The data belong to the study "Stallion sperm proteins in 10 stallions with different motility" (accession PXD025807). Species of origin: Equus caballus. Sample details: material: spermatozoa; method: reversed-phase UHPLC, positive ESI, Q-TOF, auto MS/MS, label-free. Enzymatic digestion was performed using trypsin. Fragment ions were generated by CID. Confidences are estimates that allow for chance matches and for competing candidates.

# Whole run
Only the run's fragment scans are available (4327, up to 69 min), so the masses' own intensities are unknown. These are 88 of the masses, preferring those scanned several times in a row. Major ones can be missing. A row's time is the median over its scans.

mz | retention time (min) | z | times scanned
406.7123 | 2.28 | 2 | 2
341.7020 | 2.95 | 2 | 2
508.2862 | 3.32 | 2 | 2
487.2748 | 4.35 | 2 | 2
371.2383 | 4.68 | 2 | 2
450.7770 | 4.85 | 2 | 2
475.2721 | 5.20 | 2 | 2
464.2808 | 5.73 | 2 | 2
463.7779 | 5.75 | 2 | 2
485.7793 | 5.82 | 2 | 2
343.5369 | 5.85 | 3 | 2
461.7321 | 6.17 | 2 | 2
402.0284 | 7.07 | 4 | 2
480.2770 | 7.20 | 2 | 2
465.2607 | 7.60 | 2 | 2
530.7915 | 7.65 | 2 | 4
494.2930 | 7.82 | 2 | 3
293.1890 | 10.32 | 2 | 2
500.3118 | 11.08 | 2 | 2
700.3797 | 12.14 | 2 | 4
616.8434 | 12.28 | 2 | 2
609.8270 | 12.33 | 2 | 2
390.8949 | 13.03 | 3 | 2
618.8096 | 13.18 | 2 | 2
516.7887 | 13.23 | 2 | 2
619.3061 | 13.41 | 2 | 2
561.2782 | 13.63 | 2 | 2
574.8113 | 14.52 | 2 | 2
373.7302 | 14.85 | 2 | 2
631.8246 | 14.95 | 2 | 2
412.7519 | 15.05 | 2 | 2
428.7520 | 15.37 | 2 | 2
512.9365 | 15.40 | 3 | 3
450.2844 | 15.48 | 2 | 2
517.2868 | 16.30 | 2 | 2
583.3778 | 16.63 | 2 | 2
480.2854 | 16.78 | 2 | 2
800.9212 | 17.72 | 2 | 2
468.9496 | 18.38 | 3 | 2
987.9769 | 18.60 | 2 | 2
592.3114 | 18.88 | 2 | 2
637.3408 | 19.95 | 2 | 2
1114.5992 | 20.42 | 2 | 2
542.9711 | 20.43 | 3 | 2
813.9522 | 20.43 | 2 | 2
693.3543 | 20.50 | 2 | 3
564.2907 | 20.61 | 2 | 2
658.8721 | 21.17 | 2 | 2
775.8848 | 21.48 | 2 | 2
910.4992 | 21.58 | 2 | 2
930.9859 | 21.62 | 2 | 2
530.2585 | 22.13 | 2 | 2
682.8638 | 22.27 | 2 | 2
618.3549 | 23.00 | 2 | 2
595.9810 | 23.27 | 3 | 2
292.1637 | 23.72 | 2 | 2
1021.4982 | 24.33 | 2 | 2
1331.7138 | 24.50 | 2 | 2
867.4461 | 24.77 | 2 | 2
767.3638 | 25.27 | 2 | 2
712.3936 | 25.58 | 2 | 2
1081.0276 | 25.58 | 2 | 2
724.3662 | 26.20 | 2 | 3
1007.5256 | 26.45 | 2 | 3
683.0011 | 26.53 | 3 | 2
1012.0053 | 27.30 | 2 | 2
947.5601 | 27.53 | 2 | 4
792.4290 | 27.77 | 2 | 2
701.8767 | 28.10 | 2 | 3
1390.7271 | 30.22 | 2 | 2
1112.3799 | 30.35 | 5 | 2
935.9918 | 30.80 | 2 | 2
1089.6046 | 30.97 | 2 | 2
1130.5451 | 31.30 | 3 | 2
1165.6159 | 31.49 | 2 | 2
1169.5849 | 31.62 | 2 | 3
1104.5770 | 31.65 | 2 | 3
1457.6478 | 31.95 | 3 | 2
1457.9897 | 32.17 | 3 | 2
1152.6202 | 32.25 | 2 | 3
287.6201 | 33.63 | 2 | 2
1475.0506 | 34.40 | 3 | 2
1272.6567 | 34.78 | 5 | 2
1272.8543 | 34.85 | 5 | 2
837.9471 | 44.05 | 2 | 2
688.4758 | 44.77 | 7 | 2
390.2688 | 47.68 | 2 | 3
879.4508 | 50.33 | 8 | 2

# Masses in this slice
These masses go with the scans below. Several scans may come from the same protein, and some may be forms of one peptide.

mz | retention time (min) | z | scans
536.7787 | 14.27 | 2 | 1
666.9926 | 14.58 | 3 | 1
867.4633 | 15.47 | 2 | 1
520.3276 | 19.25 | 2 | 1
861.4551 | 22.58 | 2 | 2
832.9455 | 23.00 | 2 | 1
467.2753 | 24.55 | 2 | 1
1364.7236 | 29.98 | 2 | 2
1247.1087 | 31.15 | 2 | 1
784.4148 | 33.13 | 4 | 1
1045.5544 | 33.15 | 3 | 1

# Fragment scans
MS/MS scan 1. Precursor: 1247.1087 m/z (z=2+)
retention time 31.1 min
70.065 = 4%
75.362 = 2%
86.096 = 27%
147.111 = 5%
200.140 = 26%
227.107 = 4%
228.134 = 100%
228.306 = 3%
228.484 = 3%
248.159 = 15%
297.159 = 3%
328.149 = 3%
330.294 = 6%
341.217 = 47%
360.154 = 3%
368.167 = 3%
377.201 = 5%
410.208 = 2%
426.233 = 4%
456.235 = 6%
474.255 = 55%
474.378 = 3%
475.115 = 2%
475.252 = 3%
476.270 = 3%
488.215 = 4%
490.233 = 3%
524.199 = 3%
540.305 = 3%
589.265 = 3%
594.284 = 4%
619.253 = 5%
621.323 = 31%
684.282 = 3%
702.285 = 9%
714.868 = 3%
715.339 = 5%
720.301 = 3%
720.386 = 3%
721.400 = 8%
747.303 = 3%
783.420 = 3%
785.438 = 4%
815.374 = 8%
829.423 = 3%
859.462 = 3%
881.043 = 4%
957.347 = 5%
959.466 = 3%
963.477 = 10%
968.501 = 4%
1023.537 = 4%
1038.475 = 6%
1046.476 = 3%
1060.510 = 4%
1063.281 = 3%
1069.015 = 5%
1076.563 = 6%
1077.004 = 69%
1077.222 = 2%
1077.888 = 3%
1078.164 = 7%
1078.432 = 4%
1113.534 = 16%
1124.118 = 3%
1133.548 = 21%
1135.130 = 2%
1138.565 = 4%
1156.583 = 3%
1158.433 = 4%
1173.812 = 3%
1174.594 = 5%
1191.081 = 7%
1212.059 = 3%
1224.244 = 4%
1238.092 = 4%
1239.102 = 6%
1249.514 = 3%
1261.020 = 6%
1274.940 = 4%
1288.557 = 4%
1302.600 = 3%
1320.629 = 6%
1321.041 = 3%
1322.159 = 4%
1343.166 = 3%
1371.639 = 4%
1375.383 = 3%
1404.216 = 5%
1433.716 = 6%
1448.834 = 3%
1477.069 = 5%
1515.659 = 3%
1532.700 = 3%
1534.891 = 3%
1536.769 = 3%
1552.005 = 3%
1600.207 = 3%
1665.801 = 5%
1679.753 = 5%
Fragment matches: 228.134 b2, 1077.004 y18 2+, 474.255 y4, 341.217 b3, 621.323 y5, 86.096 Imm-L/I, 200.140 a2, 1133.548 y19 2+, 248.159 y2, 963.477 y8, 1076.563 y9, 1433.716 y12, 1320.629 y11, 1665.801 y14, 377.201 y3, 147.111 y1, 619.253 internal PFDQM, 488.215 internal PFDQ, 1060.510 b9, 70.065 Imm-P, 1238.092 precursor-H2O 2+, 328.149 internal PET, 959.466 b8, 360.154 internal PFD, 720.301 internal PFDQMT, 1156.583 b10-NH3, 720.386 y6
Rank 1: NIIPFDQMTIEDLNEVFPETK
Match probability: 0.99
Protein: ATP synthase peripheral stalk subunit d (ATP5PD, A0A9L0TAI0)

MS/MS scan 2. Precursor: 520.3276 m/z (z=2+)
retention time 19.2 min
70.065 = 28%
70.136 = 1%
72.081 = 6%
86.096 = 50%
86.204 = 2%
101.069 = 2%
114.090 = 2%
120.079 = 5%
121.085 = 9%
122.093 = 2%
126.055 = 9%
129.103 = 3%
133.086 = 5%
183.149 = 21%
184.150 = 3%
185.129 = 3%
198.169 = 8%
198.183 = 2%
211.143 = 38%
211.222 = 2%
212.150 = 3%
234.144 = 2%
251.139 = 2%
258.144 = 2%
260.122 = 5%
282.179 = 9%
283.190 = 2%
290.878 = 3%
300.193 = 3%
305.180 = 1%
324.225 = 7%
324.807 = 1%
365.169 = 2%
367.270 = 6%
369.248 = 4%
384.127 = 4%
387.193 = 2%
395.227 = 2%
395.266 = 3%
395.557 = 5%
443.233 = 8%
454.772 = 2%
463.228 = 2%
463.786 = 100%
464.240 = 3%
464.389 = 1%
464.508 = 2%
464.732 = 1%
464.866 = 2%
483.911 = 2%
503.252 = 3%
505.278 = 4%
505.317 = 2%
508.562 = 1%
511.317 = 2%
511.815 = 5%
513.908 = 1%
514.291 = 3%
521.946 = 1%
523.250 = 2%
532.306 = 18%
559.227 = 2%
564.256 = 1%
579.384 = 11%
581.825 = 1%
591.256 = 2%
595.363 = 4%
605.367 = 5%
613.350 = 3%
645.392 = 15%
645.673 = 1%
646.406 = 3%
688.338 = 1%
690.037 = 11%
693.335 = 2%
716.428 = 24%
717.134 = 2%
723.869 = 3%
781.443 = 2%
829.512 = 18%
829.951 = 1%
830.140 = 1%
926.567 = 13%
Fragment matches: 463.786 y9 2+, 86.096 Imm-L/I, 211.143 b2, 70.065 Imm-P, 716.428 y7, 183.149 a2, 829.512 y8, 532.306 y5, 645.392 y6, 926.567 y9, 579.384 b6, 282.179 internal PLA, 324.225 b3, 72.081 Imm-V, 367.270 a4, 511.815 precursor-NH3 2+, 369.248 internal LAIA, 395.266 b4, 184.150 a2 13C, 514.291 y5-H2O, 129.103 y1-H2O, 185.129 internal LA, 234.144 y2, 511.317 precursor-H2O 2+, 258.144 y5-NH3 2+
Rank 1: IPLAIAQVSK
Match probability: 0.99
Protein: NADH dehydrogenase [ubiquinone] 1 alpha subcomplex subunit 9, mitochondrial (K9K273)

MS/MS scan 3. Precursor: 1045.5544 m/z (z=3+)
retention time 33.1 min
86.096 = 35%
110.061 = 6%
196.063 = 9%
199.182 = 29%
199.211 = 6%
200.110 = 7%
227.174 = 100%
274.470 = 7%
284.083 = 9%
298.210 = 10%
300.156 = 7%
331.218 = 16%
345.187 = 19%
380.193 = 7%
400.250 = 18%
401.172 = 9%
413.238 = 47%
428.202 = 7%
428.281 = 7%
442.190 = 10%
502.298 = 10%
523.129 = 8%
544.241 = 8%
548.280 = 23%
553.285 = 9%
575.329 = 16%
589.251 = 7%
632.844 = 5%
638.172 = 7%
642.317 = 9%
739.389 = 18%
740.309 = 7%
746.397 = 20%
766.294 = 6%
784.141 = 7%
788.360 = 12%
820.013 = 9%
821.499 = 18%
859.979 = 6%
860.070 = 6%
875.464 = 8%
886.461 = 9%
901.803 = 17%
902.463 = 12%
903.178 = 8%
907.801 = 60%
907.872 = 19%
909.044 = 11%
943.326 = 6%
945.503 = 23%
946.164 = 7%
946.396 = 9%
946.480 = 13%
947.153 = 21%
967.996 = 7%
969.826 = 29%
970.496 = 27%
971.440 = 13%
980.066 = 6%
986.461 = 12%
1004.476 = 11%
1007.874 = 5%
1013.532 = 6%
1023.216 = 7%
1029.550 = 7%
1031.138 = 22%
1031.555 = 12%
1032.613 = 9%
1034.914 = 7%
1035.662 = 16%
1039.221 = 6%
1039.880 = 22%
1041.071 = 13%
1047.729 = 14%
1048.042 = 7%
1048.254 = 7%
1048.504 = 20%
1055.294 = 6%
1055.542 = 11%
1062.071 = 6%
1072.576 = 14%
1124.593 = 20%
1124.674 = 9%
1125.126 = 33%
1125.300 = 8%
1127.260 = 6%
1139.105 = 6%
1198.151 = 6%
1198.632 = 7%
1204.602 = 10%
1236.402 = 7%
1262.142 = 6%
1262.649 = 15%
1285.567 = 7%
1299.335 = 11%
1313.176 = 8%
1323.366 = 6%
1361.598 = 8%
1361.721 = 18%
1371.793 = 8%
Fragment matches: 227.174 b2, 413.238 b4, 86.096 Imm-L/I, 199.182 a2, 1039.880 precursor-NH3 3+, 746.397 y6-NH3, 1361.721 y25 2+, 739.389 b8, 575.329 y10 2+, 331.218 y2, 1262.649 y23 2+, 946.480 y26 3+, 298.210 b3, 886.461 b9, 1313.176 y24 2+, 1198.632 y21 2+, 300.156 internal LAD, 967.996 y17 2+, 859.979 y15 2+, 632.844 y11 2+
Rank 1: LLADPTGAFGKETDLLLDDSLVSLFGN[Deamidated]RR
Match probability: 0.85
Protein: Peroxiredoxin-5 (A0A9L0TGT9)

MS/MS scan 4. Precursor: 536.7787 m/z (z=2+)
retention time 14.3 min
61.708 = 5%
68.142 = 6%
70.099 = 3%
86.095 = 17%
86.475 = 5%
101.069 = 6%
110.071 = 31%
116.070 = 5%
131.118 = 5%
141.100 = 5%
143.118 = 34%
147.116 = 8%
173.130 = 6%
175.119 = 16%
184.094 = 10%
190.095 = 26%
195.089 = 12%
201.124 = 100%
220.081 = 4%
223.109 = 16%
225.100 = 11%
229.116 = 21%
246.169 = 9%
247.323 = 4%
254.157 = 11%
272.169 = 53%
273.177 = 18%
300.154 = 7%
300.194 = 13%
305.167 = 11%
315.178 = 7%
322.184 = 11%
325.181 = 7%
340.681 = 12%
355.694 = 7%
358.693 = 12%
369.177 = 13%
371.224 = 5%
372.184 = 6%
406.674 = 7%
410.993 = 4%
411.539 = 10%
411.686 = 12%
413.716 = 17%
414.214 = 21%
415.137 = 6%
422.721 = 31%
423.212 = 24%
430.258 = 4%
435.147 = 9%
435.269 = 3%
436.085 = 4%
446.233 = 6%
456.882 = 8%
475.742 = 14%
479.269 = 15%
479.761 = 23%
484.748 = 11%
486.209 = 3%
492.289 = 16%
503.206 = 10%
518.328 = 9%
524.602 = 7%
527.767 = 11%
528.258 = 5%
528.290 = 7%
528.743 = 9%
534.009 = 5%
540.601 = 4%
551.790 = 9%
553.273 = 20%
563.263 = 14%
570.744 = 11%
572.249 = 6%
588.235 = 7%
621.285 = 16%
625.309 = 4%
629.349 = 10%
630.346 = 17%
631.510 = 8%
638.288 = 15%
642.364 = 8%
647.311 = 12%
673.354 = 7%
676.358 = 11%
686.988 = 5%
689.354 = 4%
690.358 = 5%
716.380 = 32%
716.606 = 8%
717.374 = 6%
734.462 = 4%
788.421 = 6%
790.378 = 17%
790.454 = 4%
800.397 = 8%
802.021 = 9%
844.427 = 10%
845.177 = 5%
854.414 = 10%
Fragment matches: 201.124 a2, 716.380 y6, 110.071 Imm-H, 422.721 y7 2+, 414.214 y7-NH3 2+, 229.116 b2, 413.716 y7-H2O 2+, 86.095 Imm-L/I, 175.119 y1, 492.289 y4, 638.288 b6, 479.269 y8 2+, 563.263 b5-H2O, 358.693 y6 2+, 322.184 y2, 527.767 precursor-H2O 2+, 629.349 y5, 844.427 y7, 315.178 y5 2+, 528.258 precursor-NH3 2+, 435.269 y3
Rank 1: DIQSHGIFR
Match probability: 0.99
Protein: F-actin-capping protein subunit alpha (LOC111773936, A0A3Q2HB92)

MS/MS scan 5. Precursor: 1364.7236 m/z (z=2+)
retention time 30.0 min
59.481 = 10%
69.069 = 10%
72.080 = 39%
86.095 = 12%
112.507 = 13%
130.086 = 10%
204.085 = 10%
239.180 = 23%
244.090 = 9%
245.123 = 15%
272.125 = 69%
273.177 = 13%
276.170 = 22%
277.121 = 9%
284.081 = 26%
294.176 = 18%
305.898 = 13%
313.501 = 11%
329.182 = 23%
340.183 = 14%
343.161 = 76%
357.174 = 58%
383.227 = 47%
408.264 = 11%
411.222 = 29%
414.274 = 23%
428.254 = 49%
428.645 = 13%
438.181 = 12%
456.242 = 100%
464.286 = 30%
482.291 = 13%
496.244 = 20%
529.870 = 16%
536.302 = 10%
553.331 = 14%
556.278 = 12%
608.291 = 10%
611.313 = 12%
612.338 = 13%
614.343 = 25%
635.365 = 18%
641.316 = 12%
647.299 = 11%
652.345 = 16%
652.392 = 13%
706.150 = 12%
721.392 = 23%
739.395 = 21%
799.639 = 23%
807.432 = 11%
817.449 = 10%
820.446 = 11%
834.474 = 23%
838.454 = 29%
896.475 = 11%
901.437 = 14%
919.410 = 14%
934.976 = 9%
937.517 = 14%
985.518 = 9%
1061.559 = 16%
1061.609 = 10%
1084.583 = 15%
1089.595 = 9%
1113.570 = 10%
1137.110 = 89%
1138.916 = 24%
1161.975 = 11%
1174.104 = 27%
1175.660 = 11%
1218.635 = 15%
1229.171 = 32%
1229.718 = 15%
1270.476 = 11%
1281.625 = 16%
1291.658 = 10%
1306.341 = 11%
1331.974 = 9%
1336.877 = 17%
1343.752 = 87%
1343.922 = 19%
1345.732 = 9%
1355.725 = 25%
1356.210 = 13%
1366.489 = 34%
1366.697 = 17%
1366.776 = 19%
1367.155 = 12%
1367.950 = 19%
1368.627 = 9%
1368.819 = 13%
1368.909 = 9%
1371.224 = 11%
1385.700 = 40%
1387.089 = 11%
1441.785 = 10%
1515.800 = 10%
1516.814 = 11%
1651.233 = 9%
Fragment matches: 456.242 b5, 1137.110 y21 2+, 1343.752 y12, 343.161 b4, 272.125 b3, 357.174 internal GDAI, 383.227 internal PSVV, 1385.700 b14, 72.080 Imm-V, 1229.171 y23 2+, 838.454 b9, 1355.725 precursor-H2O 2+, 721.392 b8-H2O, 834.474 y7, 276.170 y2-H2O, 739.395 b8, 294.176 y2, 1061.559 b21 2+, 1084.583 b11, 937.517 b10, 1356.210 precursor-NH3 2+, 482.291 internal PSVVV, 86.095 Imm-L/I, 1516.814 y14 13C, 1175.660 y10, 820.446 b9-H2O, 896.475 y16 2+, 1061.609 y9, 1291.658 b25 2+, 1441.785 y13-NH3, 130.086 y1-NH3, 536.302 y4, 1515.800 y14, 817.449 y7-NH3, 244.090 internal GDA
Rank 1: VGDAIPSVVVFEGDPANKVNLAELFK
Match probability: 0.99
Protein: Peroxiredoxin-5 (A0A9L0TGT9)

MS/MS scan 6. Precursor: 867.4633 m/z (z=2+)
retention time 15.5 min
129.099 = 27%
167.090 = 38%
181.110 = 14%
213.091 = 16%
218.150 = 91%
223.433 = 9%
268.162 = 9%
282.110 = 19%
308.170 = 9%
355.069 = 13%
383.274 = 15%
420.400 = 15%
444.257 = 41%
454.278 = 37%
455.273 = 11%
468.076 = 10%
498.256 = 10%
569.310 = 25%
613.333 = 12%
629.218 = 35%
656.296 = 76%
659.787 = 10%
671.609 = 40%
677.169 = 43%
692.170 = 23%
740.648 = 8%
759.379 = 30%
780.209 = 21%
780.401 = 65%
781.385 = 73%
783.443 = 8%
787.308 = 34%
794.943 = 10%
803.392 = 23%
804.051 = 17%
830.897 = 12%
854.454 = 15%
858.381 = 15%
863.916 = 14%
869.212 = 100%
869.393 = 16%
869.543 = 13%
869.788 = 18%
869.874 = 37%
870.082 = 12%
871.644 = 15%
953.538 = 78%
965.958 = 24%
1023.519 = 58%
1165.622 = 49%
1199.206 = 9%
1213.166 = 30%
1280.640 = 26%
Fragment matches: 218.150 y2, 953.538 b9, 781.385 y7, 1165.622 b11, 454.278 y4, 1280.640 b12, 569.310 y5, 383.274 b3, 613.333 b5, 308.170 internal VHA, 783.443 b7
Rank 1: LLRDDVAAVPDDVHAK
Match probability: 0.90
Protein: Heat shock protein beta-9 (HSPB9, A0A9L0TKD9)

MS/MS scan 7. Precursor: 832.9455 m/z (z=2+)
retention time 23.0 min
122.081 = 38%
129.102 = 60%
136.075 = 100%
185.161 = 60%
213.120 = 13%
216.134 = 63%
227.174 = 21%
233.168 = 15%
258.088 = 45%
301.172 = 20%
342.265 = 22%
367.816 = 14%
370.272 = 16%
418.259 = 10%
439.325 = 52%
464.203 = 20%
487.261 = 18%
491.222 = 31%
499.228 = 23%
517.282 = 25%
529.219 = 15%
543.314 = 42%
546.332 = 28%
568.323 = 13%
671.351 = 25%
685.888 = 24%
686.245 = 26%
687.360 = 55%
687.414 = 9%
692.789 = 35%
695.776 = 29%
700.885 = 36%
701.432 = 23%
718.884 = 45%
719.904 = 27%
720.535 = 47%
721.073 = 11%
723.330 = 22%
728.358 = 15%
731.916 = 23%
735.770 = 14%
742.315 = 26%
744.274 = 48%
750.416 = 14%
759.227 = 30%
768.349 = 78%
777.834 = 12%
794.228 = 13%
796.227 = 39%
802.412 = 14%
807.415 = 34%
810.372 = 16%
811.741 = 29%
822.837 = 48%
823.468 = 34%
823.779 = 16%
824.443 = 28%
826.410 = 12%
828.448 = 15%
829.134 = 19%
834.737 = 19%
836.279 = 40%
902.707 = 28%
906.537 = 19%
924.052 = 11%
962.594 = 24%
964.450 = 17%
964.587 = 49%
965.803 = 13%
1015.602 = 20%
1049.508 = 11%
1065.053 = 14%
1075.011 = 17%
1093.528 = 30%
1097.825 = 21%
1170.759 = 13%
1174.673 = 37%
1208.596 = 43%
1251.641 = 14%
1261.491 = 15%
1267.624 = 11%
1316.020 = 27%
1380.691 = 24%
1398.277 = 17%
Fragment matches: 216.134 y2-H2O, 129.102 y1-H2O, 1174.673 b12, 491.222 y5, 824.443 precursor-NH3 2+, 1380.691 y14, 701.432 b7, 964.450 y10, 810.372 y8, 1267.624 y13
Rank 1: KGVLFGVPGAFTPGCSK
Match probability: 0.45
Protein: Peroxiredoxin-5 (A0A9L0TGT9), if the peptide is right

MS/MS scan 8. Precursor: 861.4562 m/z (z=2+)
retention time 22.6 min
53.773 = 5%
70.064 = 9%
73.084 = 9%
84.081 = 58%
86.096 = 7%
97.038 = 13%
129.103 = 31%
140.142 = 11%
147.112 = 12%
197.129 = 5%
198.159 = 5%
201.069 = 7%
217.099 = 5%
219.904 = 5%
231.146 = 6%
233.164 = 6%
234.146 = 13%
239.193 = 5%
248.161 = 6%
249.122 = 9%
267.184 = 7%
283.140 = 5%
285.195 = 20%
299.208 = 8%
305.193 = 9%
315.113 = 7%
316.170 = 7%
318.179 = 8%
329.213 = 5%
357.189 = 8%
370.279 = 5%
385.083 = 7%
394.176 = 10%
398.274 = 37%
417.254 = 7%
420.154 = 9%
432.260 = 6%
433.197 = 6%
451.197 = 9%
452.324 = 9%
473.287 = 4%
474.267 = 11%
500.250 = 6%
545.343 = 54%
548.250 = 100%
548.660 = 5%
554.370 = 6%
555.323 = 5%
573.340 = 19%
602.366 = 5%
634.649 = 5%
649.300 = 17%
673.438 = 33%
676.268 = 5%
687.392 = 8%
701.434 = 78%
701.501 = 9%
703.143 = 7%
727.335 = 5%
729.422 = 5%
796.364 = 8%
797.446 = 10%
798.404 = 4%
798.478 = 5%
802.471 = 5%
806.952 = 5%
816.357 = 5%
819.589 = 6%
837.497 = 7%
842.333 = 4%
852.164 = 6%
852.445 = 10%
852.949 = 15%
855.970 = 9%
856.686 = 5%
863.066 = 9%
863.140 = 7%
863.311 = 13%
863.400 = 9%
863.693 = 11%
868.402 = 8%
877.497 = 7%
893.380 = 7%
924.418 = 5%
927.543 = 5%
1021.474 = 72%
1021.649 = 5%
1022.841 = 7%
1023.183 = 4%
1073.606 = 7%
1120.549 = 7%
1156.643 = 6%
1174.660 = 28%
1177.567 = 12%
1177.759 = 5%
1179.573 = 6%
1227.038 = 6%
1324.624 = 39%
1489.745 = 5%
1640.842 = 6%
Fragment matches: 548.250 y5, 701.434 b7, 1021.474 y10, 84.081 Imm-K-NH3, 545.343 b5, 1324.624 y13, 398.274 b4, 673.438 a7, 129.103 y1-H2O, 1174.660 b12, 285.195 b3, 649.300 y6, 852.949 precursor-NH3 2+, 234.146 y2, 1177.567 y12, 147.112 y1, 394.176 y3, 852.445 precursor-H2O 2+, 249.122 internal FT, 70.064 Imm-P, 451.197 y4, 318.179 internal LFG, 796.364 y7, 837.497 b9-H2O, 267.184 b3-H2O, 86.096 Imm-L/I, 1073.606 b11, 315.113 internal PGC[Carbamidomethyl], 1120.549 y11, 1156.643 b12-H2O, 197.129 internal VP, 924.418 y9, 602.366 b6, 798.478 b8, 370.279 a4
Rank 1: KGVLFGVPGAFTPGC[Carbamidomethyl]SK
Match probability: 0.99
Protein: Peroxiredoxin-5 (A0A9L0TGT9)

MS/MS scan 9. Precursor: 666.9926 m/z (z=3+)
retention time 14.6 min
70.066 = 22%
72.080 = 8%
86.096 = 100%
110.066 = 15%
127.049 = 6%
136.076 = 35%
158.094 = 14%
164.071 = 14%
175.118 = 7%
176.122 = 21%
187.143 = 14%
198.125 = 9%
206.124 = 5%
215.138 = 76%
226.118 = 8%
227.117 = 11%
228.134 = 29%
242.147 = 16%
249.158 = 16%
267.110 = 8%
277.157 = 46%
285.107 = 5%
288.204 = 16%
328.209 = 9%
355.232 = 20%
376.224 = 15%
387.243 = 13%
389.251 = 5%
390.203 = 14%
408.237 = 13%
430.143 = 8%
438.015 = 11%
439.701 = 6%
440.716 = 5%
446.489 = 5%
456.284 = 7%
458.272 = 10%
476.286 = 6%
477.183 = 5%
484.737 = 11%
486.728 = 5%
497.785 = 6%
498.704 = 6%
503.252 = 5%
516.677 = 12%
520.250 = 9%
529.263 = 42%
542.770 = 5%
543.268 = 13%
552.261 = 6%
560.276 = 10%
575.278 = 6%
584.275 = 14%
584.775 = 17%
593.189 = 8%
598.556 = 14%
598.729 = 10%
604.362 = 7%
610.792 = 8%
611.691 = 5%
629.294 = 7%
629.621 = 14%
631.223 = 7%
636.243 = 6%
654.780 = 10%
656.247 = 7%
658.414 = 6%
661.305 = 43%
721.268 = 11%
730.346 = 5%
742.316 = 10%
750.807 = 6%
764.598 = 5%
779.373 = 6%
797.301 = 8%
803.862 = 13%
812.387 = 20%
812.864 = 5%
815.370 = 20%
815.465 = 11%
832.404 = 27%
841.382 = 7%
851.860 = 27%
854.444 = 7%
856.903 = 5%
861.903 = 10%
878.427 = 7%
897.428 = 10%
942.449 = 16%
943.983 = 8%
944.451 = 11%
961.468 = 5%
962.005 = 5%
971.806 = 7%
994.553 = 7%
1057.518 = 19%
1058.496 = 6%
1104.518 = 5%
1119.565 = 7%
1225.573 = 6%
Fragment matches: 86.096 Imm-L/I, 277.157 b2, 661.305 precursor-NH3 3+, 529.263 y9 2+, 136.076 Imm-Y, 832.404 y7, 70.066 Imm-P, 815.370 y7-NH3, 812.387 y13 2+, 1057.518 y9, 584.775 b9 2+ 13C, 249.158 a2, 942.449 b7, 288.204 y2, 376.224 b3, 390.203 b6 2+, 584.275 b9 2+, 158.094 y1-NH3, 803.862 y13-NH3 2+, 861.903 y14 2+, 520.250 b8 2+, 198.125 internal PQ-CO, 610.792 y10 2+, 267.110 internal HE, 72.080 Imm-V, 226.118 internal PQ, 629.294 y15 3+, 175.118 y1, 779.373 b6, 575.278 b9-H2O 2+
Rank 1: LYVHEHYPQGNC[Carbamidomethyl]NVLR
Match probability: 0.99
Protein: F-actin-capping protein subunit alpha (LOC111773936, A0A3Q2HB92)

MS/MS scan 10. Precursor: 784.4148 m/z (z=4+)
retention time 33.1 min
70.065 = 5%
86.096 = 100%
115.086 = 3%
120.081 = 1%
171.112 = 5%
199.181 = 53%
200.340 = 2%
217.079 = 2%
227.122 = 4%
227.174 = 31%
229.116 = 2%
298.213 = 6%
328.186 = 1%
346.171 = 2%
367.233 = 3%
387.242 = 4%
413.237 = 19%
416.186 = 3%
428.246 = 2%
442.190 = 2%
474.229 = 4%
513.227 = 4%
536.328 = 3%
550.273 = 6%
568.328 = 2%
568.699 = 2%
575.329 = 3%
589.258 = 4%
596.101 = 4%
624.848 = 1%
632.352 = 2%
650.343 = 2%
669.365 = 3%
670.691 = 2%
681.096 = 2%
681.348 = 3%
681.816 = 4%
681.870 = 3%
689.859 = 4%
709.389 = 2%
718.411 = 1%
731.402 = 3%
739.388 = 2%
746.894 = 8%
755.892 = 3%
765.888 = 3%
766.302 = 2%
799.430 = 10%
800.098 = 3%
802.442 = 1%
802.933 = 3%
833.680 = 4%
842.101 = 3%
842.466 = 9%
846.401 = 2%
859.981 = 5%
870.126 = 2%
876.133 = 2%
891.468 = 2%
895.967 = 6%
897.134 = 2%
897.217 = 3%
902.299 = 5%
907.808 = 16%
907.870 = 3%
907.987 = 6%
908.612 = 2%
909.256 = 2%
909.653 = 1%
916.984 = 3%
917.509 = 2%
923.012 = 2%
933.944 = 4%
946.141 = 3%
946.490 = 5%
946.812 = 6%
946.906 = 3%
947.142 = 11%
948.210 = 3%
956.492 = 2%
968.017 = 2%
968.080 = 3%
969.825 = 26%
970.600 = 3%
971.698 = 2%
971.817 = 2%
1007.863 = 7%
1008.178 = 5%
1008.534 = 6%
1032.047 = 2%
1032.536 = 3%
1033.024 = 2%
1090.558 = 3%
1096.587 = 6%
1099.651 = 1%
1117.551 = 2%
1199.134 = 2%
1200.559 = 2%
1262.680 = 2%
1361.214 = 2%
The same neutral mass as scan 3, in a different charge state and at about the same time. Recurring here: that scan's b2, b3, b4, b8, y10 2+, y15 2+, y17 2+ and y26 3+.
Fragment matches: 86.096 Imm-L/I, 199.181 a2, 227.174 b2, 413.237 b4, 799.430 y21 3+, 746.894 y13 2+, 1007.863 y28 3+, 298.213 b3, 1096.587 y19 2+, 859.981 y15 2+, 946.490 y26 3+, 70.065 Imm-P, 842.101 y23 3+, 731.402 y19 3+, 1032.536 y18 2+, 575.329 y10 2+, 681.348 y12-H2O 2+, 968.017 y17 2+, 650.343 y5, 1262.680 y23 2+, 739.388 b8, 120.081 Imm-F
Rank 1: LLADPTGAFGKETDLLLDDSLVSLFGN[Deamidated]RR
Match probability: 0.65
Protein: Peroxiredoxin-5 (A0A9L0TGT9), if the peptide is right

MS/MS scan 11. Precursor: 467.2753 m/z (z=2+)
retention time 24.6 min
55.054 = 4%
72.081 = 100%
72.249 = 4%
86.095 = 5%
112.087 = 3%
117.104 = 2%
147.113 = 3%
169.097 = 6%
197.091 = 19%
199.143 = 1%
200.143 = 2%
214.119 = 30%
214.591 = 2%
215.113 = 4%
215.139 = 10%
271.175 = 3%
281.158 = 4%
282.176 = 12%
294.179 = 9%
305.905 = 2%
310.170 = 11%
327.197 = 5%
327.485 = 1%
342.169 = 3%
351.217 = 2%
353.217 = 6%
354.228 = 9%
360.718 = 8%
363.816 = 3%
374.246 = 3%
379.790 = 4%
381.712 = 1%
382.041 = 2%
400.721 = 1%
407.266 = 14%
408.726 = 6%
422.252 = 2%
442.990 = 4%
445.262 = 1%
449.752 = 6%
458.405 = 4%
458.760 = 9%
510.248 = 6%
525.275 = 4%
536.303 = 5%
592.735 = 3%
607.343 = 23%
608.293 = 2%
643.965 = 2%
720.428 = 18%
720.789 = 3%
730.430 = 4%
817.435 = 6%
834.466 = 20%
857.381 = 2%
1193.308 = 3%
Relative to scan 5, the neutral mass is about 1794.90 Da lighter. Recurring here: scan 5's y2, y4 and y7.
Fragment matches: 72.081 Imm-V, 214.119 b2, 607.343 y5, 834.466 y7, 197.091 b2-NH3, 720.428 y6, 407.266 y3, 458.760 precursor-NH3 2+, 294.179 y2, 360.718 y6 2+, 510.248 b5-NH3, 817.435 y7-NH3, 327.197 b3, 86.095 Imm-L/I, 536.303 y4, 147.113 y1
Rank 1: VNLAELFK
Match probability: 0.99
Protein: Peroxiredoxin-5 (A0A9L0TGT9)

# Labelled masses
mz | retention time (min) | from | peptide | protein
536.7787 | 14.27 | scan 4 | DIQSHGIFR | F-actin-capping protein subunit alpha (A0A3Q2HB92)
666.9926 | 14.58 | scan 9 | LYVHEHYPQGNC[Carbamidomethyl]NVLR | F-actin-capping protein subunit alpha (A0A3Q2HB92)
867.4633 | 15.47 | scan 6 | LLRDDVAAVPDDVHAK | HSPB9
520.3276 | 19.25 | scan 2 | IPLAIAQVSK | NADH dehydrogenase [ubiquinone] 1 alpha subcomplex subunit 9, mitochondrial (K9K273)
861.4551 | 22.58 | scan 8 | KGVLFGVPGAFTPGC[Carbamidomethyl]SK | Peroxiredoxin-5 (A0A9L0TGT9)
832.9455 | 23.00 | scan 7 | KGVLFGVPGAFTPGCSK (only a guess) | Peroxiredoxin-5 (A0A9L0TGT9), if the peptide is right
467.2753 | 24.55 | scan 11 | VNLAELFK | Peroxiredoxin-5 (A0A9L0TGT9)
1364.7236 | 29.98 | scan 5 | VGDAIPSVVVFEGDPANKVNLAELFK | Peroxiredoxin-5 (A0A9L0TGT9)
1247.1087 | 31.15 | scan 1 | NIIPFDQMTIEDLNEVFPETK | ATP5PD
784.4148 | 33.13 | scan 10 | LLADPTGAFGKETDLLLDDSLVSLFGN[Deamidated]RR (uncertain) | Peroxiredoxin-5 (A0A9L0TGT9), if the peptide is right
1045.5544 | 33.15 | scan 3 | LLADPTGAFGKETDLLLDDSLVSLFGN[Deamidated]RR | Peroxiredoxin-5 (A0A9L0TGT9)

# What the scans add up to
- Scans 3, 5, 8 and 11: 4 peptides of Peroxiredoxin-5 (A0A9L0TGT9). These scans cover residues 88-113, 116-132 and 179-207 of its 244 residues. Scans 7 and 10 may belong here too.
- Scans 4 and 9: 2 peptides of F-actin-capping protein subunit alpha (LOC111773936, A0A3Q2HB92). These scans cover residues 103-111 and 127-142 of its 298 residues.